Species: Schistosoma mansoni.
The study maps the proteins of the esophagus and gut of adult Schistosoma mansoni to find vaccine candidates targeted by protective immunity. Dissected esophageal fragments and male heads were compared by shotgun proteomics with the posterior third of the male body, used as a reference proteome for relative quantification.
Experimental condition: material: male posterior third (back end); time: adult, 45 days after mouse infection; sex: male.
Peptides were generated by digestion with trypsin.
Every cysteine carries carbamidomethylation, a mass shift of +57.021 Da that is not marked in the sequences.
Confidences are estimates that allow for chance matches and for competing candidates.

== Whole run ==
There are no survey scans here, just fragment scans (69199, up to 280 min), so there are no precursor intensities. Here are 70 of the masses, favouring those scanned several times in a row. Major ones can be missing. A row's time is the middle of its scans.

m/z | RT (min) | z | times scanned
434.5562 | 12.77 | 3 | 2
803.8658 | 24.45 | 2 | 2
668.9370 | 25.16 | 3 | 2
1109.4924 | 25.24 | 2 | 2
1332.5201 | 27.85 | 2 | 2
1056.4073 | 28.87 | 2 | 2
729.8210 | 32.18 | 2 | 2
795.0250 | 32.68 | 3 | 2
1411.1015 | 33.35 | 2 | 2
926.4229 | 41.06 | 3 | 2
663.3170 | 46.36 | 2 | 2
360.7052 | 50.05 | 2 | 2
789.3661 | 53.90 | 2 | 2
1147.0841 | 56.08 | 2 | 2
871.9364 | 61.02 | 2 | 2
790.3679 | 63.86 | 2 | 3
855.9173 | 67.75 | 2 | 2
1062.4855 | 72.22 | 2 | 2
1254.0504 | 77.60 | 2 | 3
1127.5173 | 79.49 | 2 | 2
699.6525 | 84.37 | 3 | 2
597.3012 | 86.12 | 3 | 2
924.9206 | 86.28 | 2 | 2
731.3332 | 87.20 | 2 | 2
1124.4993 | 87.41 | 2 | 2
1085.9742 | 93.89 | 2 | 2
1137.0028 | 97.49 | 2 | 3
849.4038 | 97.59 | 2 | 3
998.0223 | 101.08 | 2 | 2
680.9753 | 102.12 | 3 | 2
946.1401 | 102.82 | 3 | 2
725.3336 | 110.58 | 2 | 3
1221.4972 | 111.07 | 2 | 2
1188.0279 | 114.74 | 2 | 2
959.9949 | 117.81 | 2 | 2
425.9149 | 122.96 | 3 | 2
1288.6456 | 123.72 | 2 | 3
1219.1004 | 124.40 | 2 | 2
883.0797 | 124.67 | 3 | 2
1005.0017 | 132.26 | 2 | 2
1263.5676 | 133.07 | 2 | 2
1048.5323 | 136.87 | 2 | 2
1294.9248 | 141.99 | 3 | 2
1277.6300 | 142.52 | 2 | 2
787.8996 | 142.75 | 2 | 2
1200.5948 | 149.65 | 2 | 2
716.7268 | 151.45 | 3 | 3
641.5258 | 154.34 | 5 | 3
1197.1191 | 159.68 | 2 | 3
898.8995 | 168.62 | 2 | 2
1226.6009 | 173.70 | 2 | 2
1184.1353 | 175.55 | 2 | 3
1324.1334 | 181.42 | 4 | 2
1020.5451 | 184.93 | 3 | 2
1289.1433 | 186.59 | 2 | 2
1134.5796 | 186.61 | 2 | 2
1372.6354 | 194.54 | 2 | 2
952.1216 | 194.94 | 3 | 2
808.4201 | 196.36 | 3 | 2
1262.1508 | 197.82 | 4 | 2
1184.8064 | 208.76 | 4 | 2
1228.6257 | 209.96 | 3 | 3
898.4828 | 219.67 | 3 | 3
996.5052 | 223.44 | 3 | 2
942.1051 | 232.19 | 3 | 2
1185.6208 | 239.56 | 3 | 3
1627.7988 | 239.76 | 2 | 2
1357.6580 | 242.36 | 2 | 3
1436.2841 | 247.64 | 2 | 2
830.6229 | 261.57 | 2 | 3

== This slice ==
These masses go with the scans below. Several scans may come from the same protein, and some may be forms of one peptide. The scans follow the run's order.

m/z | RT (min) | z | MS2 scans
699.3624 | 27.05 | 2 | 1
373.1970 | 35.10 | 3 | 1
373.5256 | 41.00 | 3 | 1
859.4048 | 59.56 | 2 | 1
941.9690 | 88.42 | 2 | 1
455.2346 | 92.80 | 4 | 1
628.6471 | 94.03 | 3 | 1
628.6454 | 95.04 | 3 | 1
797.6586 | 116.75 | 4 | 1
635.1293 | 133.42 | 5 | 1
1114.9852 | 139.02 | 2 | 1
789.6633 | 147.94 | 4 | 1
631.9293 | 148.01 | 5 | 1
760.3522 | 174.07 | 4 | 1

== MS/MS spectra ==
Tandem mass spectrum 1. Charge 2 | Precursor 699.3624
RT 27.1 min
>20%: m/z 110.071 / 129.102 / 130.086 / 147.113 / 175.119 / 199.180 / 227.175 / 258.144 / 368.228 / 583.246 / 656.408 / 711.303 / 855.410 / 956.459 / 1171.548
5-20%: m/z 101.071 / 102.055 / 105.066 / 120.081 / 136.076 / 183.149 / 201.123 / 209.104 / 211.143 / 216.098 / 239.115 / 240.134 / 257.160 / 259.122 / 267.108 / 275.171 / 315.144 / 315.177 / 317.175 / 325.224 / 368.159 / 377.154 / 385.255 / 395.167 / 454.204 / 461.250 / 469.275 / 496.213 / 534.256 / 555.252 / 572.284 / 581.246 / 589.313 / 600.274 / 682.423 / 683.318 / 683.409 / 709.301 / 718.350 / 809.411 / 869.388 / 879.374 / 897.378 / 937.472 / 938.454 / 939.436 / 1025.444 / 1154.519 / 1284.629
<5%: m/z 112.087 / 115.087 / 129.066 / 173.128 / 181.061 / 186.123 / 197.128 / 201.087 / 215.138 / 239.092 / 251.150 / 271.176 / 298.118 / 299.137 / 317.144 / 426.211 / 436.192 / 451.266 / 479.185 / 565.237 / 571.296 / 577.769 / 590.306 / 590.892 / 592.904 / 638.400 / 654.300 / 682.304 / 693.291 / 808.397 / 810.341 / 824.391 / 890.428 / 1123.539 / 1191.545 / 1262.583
ID: IISQTHEQWQK (confidence 0.99)
Protein: Inorganic pyrophosphatase (A0A3Q0KVG2)
Interpreted peaks: imm Q 101.071; imm E 102.055; imm H 110.071; y1-H2O 129.102; y1-NH3 130.086; y1 147.113; int IS-CO 173.128; a2 199.180; int IS 201.123; int SQ 216.098; b2 227.175; int TH 239.115; y2-H2O 257.160; y2-NH3 258.144; int HE 267.108; y2 275.171; int SQT-H2O 299.137; int QW 315.144; int SQT 317.144; int THE 368.159; int HEQ-H2O 377.154; int HEQ 395.167; int SQTH 454.204; y3 461.250; int QTHE 496.213; y4-H2O 571.296; y4-NH3 572.284; y9-NH3^2 577.769; int HEQW 581.246; y4 589.313; y5 718.350; b7 809.411; y6 855.410; b8 937.472; y7-H2O 938.454; y7-NH3 939.436; y7 956.459; y9-NH3 1154.519; y9 1171.548; y10 1284.629

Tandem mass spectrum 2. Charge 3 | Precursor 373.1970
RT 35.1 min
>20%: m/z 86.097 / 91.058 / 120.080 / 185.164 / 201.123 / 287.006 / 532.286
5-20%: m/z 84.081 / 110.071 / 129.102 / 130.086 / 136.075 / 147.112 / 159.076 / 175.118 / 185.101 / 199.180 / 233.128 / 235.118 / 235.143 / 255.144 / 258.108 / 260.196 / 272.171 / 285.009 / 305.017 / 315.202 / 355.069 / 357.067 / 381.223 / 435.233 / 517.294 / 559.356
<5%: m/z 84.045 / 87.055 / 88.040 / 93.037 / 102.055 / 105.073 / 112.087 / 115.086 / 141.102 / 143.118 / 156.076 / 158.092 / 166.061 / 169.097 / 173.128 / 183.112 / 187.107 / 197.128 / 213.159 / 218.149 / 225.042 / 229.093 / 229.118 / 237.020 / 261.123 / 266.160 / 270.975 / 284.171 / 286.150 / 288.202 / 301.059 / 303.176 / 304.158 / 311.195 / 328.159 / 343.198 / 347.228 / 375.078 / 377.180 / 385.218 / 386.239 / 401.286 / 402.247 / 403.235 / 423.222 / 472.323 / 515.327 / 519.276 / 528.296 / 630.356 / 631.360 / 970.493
ID: YVNNVFPHK (confidence 0.90)
Protein: Inorganic pyrophosphatase (A0A3Q0KVG2)
Interpreted peaks: imm K-NH3 84.081; imm N 87.055; imm H 110.071; imm F 120.080; y1-H2O 129.102; y1-NH3 130.086; imm Y 136.075; y1 147.112; a2 235.143; y2-H2O 266.160; y2 284.171; b3 377.180; y3 381.223; y4 528.296

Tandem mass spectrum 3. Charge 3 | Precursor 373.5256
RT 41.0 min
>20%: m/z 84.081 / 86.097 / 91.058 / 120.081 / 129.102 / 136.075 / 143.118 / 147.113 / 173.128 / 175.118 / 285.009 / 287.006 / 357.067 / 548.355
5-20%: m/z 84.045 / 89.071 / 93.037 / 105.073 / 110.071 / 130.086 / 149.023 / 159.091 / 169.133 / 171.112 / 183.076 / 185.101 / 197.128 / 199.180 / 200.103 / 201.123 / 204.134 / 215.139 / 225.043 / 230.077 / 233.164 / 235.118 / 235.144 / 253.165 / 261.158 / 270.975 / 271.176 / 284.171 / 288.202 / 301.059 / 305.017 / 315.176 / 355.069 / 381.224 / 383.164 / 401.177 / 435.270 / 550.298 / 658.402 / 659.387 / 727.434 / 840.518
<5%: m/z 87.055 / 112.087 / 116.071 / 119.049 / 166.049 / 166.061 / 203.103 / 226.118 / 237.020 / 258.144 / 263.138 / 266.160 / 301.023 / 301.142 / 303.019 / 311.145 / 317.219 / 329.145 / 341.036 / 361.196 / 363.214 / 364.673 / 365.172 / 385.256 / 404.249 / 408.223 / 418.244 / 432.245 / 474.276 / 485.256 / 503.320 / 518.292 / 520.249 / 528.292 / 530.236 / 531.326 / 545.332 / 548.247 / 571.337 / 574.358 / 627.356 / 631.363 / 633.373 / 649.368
ID: YVN(deam)NVFPHK (confidence 0.45); else YVNN(deam)VFPHK (confidence 0.40)
The site of the modification is ambiguous.
Protein: Inorganic pyrophosphatase (A0A3Q0KVG2)
Interpreted peaks, assuming the first: imm K-NH3 84.081; imm N 87.055; imm H 110.071; imm F 120.081; y1-H2O 129.102; y1-NH3 130.086; imm Y 136.075; y1 147.113; a2 235.144; b2 263.138; y2-H2O 266.160; y2 284.171; y3-H2O 363.214; y3 381.224; y4 528.292; y5 627.356

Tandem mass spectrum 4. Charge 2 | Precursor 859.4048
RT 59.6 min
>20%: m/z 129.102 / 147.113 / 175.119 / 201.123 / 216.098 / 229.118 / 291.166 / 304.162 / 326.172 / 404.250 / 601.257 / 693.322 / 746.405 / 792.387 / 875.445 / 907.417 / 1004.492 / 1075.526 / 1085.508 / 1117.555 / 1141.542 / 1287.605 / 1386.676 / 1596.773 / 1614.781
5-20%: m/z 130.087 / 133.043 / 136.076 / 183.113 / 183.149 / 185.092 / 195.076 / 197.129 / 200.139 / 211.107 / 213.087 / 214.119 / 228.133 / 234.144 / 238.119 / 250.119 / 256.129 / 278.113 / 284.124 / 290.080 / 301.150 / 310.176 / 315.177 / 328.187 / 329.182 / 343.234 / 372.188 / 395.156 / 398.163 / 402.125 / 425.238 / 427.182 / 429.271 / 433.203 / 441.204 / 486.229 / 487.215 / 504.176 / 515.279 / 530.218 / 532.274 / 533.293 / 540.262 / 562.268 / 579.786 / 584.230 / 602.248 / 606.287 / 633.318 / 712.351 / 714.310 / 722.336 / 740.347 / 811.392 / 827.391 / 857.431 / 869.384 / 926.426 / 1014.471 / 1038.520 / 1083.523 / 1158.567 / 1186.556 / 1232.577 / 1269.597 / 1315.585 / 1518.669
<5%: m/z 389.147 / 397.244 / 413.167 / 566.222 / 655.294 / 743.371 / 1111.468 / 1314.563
ID: AKGDNDPIDVCEIGSK (confidence 0.99)
Protein: Inorganic pyrophosphatase (A0A3Q0KVG2)
Interpreted peaks: y1-H2O 129.102; y1-NH3 130.087; imm C(cam) 133.043; y1 147.113; b2-NH3 183.113; b2 200.139; y2 234.144; y3 291.166; int KGD 301.150; int DPI 326.172; int IDV 328.187; b4 372.188; int VCE 389.147; int GDND 402.125; y4 404.250; int PIDV 425.238; b5 486.229; int DVCE 504.176; y5-H2O 515.279; y5 533.293; b6-NH3 584.230; b6 601.257; y6 693.322; int PIDVCE 714.310; y7 792.387; b8 811.392; y8 907.417; b9 926.426; y10 1117.555; y11 1232.577; b12 1314.563; y14 1518.669

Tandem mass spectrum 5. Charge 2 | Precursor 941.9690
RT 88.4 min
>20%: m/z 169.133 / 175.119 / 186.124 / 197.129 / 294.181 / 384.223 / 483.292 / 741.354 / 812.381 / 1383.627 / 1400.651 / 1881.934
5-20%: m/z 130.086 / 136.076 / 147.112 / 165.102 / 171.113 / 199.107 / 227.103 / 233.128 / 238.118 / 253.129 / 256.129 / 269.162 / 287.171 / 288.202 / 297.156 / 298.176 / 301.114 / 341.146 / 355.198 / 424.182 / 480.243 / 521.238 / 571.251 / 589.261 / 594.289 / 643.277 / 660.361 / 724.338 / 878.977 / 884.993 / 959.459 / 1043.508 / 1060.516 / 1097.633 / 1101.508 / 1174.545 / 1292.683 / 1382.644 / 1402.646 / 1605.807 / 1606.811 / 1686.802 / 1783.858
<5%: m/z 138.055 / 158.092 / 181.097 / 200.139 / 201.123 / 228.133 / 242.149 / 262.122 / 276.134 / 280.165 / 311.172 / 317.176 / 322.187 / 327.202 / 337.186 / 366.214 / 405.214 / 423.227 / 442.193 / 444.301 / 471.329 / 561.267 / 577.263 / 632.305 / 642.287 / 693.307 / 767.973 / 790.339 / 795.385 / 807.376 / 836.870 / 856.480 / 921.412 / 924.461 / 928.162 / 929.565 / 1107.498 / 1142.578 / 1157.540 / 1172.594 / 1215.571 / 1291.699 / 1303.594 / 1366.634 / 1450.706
ID: VPTGKPENTFAFNGEFK (confidence 0.99)
Protein: Inorganic pyrophosphatase (A0A3Q0KVG2)
Interpreted peaks: y1-NH3 130.086; y1 147.112; a2 169.133; int PT-CO 171.113; int PT-H2O 181.097; int GK 186.124; b2 197.129; int PT 199.107; int PE 227.103; int PTG-H2O 238.118; int PTG 256.129; int TGK-H2O 269.162; b3-H2O 280.165; int TGK 287.171; y2 294.181; b3 298.176; int NGE 301.114; a4 327.202; b4-H2O 337.186; int PEN 341.146; b4 355.198; int PTGK 384.223; y3-H2O 405.214; y3 423.227; int PENT 442.193; y4 480.243; b5 483.292; y5-NH3 577.263; int PENTF 589.261; y5 594.289; y6-NH3 724.338; y6 741.354; b15^2 795.385; y7 812.381; b9 924.461; y8 959.459; y9 1060.516; b11 1142.578; y10-NH3 1157.540; y10 1174.545; y11 1303.594; y12-H2O 1382.644; y12-NH3 1383.627; y12 1400.651; y15 1686.802; y16 1783.858

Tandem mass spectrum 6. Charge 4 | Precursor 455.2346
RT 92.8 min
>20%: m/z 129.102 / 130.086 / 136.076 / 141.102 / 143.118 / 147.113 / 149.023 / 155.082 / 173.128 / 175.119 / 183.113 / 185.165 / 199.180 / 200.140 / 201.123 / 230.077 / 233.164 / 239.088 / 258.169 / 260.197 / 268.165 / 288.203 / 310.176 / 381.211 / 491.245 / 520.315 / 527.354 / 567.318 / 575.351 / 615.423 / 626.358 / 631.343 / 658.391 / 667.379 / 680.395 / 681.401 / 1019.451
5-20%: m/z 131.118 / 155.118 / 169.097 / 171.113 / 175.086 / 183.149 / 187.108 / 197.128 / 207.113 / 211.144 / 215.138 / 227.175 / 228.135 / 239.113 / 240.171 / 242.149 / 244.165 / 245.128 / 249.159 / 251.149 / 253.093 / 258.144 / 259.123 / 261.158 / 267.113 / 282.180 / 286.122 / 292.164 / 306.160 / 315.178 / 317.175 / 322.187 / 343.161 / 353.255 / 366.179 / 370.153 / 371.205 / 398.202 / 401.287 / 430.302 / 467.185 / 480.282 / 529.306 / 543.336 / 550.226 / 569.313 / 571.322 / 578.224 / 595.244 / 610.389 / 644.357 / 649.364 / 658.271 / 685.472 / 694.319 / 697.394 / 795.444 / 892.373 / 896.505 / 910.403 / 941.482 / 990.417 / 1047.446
ID: LNDIHDVDTHMPGLLK (confidence 0.99)
Protein: Inorganic pyrophosphatase (A0A3Q0KVG2)
Interpreted peaks: y1-H2O 129.102; y1-NH3 130.086; y1 147.113; a2 200.140; b2 228.135; y2 260.197; b3 343.161; y4 430.302; y5 527.354; y6 658.391; y8 896.505

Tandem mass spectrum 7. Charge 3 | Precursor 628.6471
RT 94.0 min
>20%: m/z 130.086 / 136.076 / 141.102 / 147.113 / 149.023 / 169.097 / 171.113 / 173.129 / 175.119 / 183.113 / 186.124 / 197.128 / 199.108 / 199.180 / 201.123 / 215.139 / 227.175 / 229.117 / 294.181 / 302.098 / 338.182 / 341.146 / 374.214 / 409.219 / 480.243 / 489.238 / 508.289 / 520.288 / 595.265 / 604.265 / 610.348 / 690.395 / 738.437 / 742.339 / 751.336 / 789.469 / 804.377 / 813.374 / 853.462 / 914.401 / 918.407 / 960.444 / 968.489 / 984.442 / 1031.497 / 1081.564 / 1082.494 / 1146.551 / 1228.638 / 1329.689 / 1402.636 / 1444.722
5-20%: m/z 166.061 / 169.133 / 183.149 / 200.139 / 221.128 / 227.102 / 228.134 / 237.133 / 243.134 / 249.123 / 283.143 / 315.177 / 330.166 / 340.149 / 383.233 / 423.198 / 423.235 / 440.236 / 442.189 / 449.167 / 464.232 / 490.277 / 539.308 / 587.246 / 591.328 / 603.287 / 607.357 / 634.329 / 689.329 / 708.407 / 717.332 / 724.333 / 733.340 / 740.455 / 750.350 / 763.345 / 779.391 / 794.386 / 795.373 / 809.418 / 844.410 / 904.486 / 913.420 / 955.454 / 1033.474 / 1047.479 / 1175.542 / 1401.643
Compared with scan 5, the neutral mass is about 1.00 Da heavier. The peaks in common include scan 5's b2, y1, y2 and y4. Moved by the same mass: scan 5's y6 to 742.339, y7 to 813.374, y8 to 960.444, y10 to 1175.542, y12 to 1401.643.
ID: VPTGKPENTFAFN(deam)GEFK (confidence 0.99)
Protein: Inorganic pyrophosphatase (A0A3Q0KVG2)
Interpreted peaks: y1-NH3 130.086; y1 147.113; a2 169.133; b2 197.128; y2 294.181; int N(deam)GE 302.098; int PEN 341.146; int PENT 442.189; int FN(deam)GE 449.167; y4 480.243; y5 595.265; y6-H2O 724.333; y6 742.339; y7-H2O 795.373; y7 813.374; y15^2 844.410; y8 960.444; y10 1175.542; y12 1401.643; y12 isotope 1402.636

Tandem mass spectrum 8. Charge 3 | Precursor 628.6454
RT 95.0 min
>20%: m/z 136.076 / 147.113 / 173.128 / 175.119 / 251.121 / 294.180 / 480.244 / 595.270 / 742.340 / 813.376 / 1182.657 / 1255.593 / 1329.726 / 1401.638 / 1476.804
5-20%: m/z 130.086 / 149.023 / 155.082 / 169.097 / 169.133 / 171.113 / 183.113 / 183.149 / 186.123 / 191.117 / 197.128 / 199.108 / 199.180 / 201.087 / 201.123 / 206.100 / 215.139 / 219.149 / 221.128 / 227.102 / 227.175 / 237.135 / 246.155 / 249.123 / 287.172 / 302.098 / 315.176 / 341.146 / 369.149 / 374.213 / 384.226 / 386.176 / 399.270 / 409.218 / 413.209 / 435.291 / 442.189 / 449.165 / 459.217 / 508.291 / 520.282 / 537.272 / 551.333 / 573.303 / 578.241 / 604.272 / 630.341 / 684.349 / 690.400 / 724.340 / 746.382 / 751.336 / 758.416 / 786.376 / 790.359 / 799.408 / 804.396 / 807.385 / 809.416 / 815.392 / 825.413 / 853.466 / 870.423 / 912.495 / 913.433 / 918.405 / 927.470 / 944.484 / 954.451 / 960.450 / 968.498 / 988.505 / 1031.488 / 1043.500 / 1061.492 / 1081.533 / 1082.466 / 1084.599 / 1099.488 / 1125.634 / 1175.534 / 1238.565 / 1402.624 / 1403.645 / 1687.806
Same precursor as scan 7. Shared peaks include scan 7's y2, y4, y5, y6, y7, y8, y10 and y12.
ID: VPTGKPENTFAFN(deam)GEFK (confidence 0.99)
Protein: Inorganic pyrophosphatase (A0A3Q0KVG2)
Interpreted peaks: y1-NH3 130.086; y1 147.113; a2 169.133; b2 197.128; int TGK 287.172; y2 294.180; int N(deam)GE 302.098; int PEN 341.146; int PTGK 384.226; int FN(deam)GE 449.165; y4 480.244; y5-NH3 578.241; y5 595.270; y6 742.340; y7 813.376; y8 960.450; y9 1061.492; y10 1175.534; y12 1401.638; y15 1687.806

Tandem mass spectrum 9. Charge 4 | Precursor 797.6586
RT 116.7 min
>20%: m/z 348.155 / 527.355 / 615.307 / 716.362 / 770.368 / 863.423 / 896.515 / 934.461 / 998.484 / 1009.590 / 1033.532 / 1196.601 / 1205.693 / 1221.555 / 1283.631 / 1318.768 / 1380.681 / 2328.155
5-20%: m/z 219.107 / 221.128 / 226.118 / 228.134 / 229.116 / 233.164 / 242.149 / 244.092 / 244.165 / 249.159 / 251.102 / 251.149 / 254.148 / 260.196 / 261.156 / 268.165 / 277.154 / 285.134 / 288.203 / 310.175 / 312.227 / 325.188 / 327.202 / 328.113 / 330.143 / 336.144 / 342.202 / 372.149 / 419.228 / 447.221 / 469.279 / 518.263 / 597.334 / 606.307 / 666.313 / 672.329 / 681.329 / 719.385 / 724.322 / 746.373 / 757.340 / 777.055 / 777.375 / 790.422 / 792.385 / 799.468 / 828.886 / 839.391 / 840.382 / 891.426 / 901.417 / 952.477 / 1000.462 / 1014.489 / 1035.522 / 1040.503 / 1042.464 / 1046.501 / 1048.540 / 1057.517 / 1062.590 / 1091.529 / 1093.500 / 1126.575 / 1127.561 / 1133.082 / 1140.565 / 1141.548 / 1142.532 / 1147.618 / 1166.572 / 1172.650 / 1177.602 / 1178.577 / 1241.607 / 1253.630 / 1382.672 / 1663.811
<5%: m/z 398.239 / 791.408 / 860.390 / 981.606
ID: VIVINAADPM(ox)ADKLNDIHDVDTHM(ox)PGLLK (confidence 0.90)
Protein: Inorganic pyrophosphatase (A0A3Q0KVG2)
Interpreted peaks: y2 260.196; b3 312.227; y5 527.355; y12-NH3^2 681.329; y13^2 746.373; b15^2 791.408; b28^3 1014.489; y10-CH4SO 1062.590; y10 1126.575; y11-CH4SO 1177.602; y21^2 1196.601; y11 1241.607; y21-CH4SO 2328.155

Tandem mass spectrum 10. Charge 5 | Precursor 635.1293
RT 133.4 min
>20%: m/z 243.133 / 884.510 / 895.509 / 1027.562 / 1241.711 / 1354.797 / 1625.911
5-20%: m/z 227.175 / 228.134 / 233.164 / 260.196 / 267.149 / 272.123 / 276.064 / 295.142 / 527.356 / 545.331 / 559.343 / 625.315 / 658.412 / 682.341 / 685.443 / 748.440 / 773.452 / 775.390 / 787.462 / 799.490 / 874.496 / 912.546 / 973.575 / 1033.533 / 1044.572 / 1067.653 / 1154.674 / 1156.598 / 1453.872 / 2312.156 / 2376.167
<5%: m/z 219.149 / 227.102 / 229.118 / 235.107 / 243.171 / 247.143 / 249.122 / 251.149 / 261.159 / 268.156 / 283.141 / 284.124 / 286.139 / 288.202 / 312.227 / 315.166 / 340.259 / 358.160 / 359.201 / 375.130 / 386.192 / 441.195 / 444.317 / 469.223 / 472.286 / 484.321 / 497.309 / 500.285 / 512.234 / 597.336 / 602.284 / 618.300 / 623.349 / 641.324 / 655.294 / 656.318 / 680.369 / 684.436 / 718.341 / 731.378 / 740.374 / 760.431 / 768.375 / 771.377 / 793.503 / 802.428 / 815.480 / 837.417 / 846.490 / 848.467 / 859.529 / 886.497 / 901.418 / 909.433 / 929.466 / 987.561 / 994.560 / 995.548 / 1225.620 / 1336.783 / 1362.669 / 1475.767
Against scan 9, the neutral mass is about 16.00 Da lighter. The peaks in common include scan 9's b3, y2 and y5. Shifted by that mass: that scan's y11 to 1225.620.
ID: VIVINAADPM(ox)ADKLNDIHDVDTHMPGLLK (confidence 0.90)
Protein: Inorganic pyrophosphatase (A0A3Q0KVG2)
Interpreted peaks: y2-NH3 243.171; y2 260.196; b3 312.227; y5 527.356; y11 1225.620; y12 1362.669; y13 1475.767; y21-CH4SO 2312.156; y21 2376.167

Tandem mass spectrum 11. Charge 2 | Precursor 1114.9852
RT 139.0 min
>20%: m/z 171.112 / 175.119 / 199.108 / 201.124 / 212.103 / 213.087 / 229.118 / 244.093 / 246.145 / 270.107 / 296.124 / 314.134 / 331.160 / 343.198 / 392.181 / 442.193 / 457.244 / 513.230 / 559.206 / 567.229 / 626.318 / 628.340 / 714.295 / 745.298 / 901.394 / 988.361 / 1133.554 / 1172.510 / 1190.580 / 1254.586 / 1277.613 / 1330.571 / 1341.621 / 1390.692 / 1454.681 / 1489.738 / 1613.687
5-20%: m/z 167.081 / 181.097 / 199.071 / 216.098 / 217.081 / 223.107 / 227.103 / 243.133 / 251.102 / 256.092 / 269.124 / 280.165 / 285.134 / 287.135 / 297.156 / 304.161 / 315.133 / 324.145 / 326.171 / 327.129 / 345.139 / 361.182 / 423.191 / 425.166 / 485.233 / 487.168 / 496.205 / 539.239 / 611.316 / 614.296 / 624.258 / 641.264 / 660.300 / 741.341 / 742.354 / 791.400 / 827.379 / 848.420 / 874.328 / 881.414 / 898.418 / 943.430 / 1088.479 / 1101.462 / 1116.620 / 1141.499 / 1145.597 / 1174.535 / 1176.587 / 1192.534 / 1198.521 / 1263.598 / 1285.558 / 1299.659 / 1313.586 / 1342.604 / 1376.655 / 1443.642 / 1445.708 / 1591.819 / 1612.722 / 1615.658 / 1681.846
ID: GSEPTDQAIDQWHFCNPNI (confidence 0.90)
Protein: Inorganic pyrophosphatase (A0A3Q0KVG2)
Interpreted peaks: y2-NH3 229.118; y2 246.145; b3-H2O 256.092; y3-NH3 326.171; y3 343.198; y4 457.244; b9-H2O 881.414; y7 901.394; y9-NH3 1198.521; y10 1330.571; y11 1443.642; b14 1612.722

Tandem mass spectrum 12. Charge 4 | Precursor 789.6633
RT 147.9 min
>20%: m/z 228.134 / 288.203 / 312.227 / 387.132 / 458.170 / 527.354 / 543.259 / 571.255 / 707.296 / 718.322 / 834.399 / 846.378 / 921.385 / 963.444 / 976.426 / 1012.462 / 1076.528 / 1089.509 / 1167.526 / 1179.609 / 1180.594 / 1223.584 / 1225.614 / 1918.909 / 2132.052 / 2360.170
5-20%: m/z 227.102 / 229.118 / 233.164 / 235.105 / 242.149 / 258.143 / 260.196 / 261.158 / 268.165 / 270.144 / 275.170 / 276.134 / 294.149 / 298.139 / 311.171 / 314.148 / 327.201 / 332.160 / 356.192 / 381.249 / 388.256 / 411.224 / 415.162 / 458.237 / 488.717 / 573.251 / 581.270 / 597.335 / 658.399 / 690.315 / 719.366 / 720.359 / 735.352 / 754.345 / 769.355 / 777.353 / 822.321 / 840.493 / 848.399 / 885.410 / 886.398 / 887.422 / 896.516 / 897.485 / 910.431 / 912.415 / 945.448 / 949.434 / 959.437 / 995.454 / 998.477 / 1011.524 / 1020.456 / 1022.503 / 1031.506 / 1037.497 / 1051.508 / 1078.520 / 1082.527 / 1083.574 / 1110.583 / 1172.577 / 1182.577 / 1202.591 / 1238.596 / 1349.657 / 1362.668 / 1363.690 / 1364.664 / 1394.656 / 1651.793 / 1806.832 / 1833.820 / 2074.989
Against scan 10, the neutral mass is about 15.99 Da lighter. Shared peaks include scan 10's b3, y2, y5, y11 and y12. Shifted by that mass: scan 10's y21 to 2360.170.
ID: VIVINAADPMADKLNDIHDVDTHMPGLLK (confidence 0.90)
Protein: Inorganic pyrophosphatase (A0A3Q0KVG2)
Interpreted peaks: y2 260.196; int PGL 268.165; b3 312.227; int VIN 327.201; int PGLL 381.249; int ADPM 415.162; y5 527.354; int PMADK 543.259; y6 658.399; y8 896.516; b17^2 897.485; y9 1011.524; y18-NH3^2 1022.503; y10 1110.583; b22-NH3^2 1172.577; y21^2 1180.594; y11 1225.614; y12 1362.668; b25^2 1363.690; y19 2132.052; y21 2360.170

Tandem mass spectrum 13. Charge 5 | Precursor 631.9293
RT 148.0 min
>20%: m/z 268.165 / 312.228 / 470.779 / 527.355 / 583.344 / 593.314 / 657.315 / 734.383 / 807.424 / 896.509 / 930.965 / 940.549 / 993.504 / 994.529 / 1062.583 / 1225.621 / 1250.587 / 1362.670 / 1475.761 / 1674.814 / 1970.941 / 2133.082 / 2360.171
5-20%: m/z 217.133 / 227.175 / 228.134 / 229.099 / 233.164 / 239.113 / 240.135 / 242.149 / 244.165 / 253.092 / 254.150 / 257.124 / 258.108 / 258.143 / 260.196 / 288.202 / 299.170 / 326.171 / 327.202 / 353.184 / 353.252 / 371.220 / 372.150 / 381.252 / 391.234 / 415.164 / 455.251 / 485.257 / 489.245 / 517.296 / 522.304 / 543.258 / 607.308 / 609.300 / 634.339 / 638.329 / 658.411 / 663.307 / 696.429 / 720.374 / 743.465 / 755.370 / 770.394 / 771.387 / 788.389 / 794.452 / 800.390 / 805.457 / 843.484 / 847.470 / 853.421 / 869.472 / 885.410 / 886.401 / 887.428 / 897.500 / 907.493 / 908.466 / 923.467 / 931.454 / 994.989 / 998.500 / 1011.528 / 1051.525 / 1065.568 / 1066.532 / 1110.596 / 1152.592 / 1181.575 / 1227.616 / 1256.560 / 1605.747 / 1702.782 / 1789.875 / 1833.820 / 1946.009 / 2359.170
Same neutral mass as scan 12, in a different charge state and at about the same time. The peaks in common include scan 12's y2, y5, y8, y9, y10, y11, y12 and y21.
ID: VIVINAADPMADKLNDIHDVDTHMPGLLK (confidence 0.90)
Protein: Inorganic pyrophosphatase (A0A3Q0KVG2)
Interpreted peaks: int NAA 257.124; int AAD 258.108; y2 260.196; int PGL 268.165; int INA 299.170; b3 312.228; int VIN 327.202; int NAAD 372.150; int PGLL 381.252; int ADPM 415.164; y5 527.355; int PMADK 543.258; y8 896.509; y9 1011.528; y19^2 1066.532; y10 1110.596; y11 1225.621; y12 1362.670; y13 1475.761; y17 1946.009; y21 2360.171

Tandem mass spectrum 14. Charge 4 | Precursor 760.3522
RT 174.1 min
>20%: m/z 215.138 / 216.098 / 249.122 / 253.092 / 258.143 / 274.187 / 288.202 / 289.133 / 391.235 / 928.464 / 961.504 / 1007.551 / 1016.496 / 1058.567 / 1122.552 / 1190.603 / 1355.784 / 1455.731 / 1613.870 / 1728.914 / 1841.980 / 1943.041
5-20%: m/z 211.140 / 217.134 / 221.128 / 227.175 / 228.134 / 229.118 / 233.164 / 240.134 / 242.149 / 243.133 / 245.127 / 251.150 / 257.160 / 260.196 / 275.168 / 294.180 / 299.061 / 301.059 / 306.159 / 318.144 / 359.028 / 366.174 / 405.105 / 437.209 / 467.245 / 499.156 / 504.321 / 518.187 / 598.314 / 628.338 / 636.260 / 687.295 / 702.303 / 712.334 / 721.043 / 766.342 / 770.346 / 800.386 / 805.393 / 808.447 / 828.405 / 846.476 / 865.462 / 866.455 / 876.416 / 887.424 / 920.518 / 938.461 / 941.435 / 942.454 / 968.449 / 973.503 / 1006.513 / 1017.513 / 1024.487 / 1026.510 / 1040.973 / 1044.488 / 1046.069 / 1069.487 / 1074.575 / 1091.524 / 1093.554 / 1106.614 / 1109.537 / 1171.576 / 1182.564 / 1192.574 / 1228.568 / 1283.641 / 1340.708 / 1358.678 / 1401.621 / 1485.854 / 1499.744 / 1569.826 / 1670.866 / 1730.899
ID: no peptide assigned

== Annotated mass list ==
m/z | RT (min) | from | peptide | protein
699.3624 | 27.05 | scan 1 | IISQTHEQWQK | Inorganic pyrophosphatase (A0A3Q0KVG2)
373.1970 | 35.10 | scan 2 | YVNNVFPHK | Inorganic pyrophosphatase (A0A3Q0KVG2)
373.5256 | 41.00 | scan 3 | YVN(deam)NVFPHK (site uncertain) | Inorganic pyrophosphatase (A0A3Q0KVG2)
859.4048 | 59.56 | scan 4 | AKGDNDPIDVCEIGSK | Inorganic pyrophosphatase (A0A3Q0KVG2)
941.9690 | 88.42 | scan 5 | VPTGKPENTFAFNGEFK | Inorganic pyrophosphatase (A0A3Q0KVG2)
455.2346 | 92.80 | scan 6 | LNDIHDVDTHMPGLLK | Inorganic pyrophosphatase (A0A3Q0KVG2)
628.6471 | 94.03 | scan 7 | VPTGKPENTFAFN(deam)GEFK | Inorganic pyrophosphatase (A0A3Q0KVG2)
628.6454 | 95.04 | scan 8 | VPTGKPENTFAFN(deam)GEFK | Inorganic pyrophosphatase (A0A3Q0KVG2)
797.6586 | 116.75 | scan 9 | VIVINAADPM(ox)ADKLNDIHDVDTHM(ox)PGLLK | Inorganic pyrophosphatase (A0A3Q0KVG2)
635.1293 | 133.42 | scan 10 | VIVINAADPM(ox)ADKLNDIHDVDTHMPGLLK | Inorganic pyrophosphatase (A0A3Q0KVG2)
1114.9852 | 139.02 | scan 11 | GSEPTDQAIDQWHFCNPNI | Inorganic pyrophosphatase (A0A3Q0KVG2)
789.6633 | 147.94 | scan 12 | VIVINAADPMADKLNDIHDVDTHMPGLLK | Inorganic pyrophosphatase (A0A3Q0KVG2)
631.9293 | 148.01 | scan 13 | VIVINAADPMADKLNDIHDVDTHMPGLLK | Inorganic pyrophosphatase (A0A3Q0KVG2)
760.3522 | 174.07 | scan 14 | unlabelled | -

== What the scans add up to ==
- Scans 1, 2, 3, 4, 5, 6, 7, 8, 9, 10, 11, 12 and 13: 7 peptides of Inorganic pyrophosphatase (A0A3Q0KVG2). These scans cover residues 97-105, 130-145, 173-201, 212-228, 236-246 and 289-307 of its 307 residues.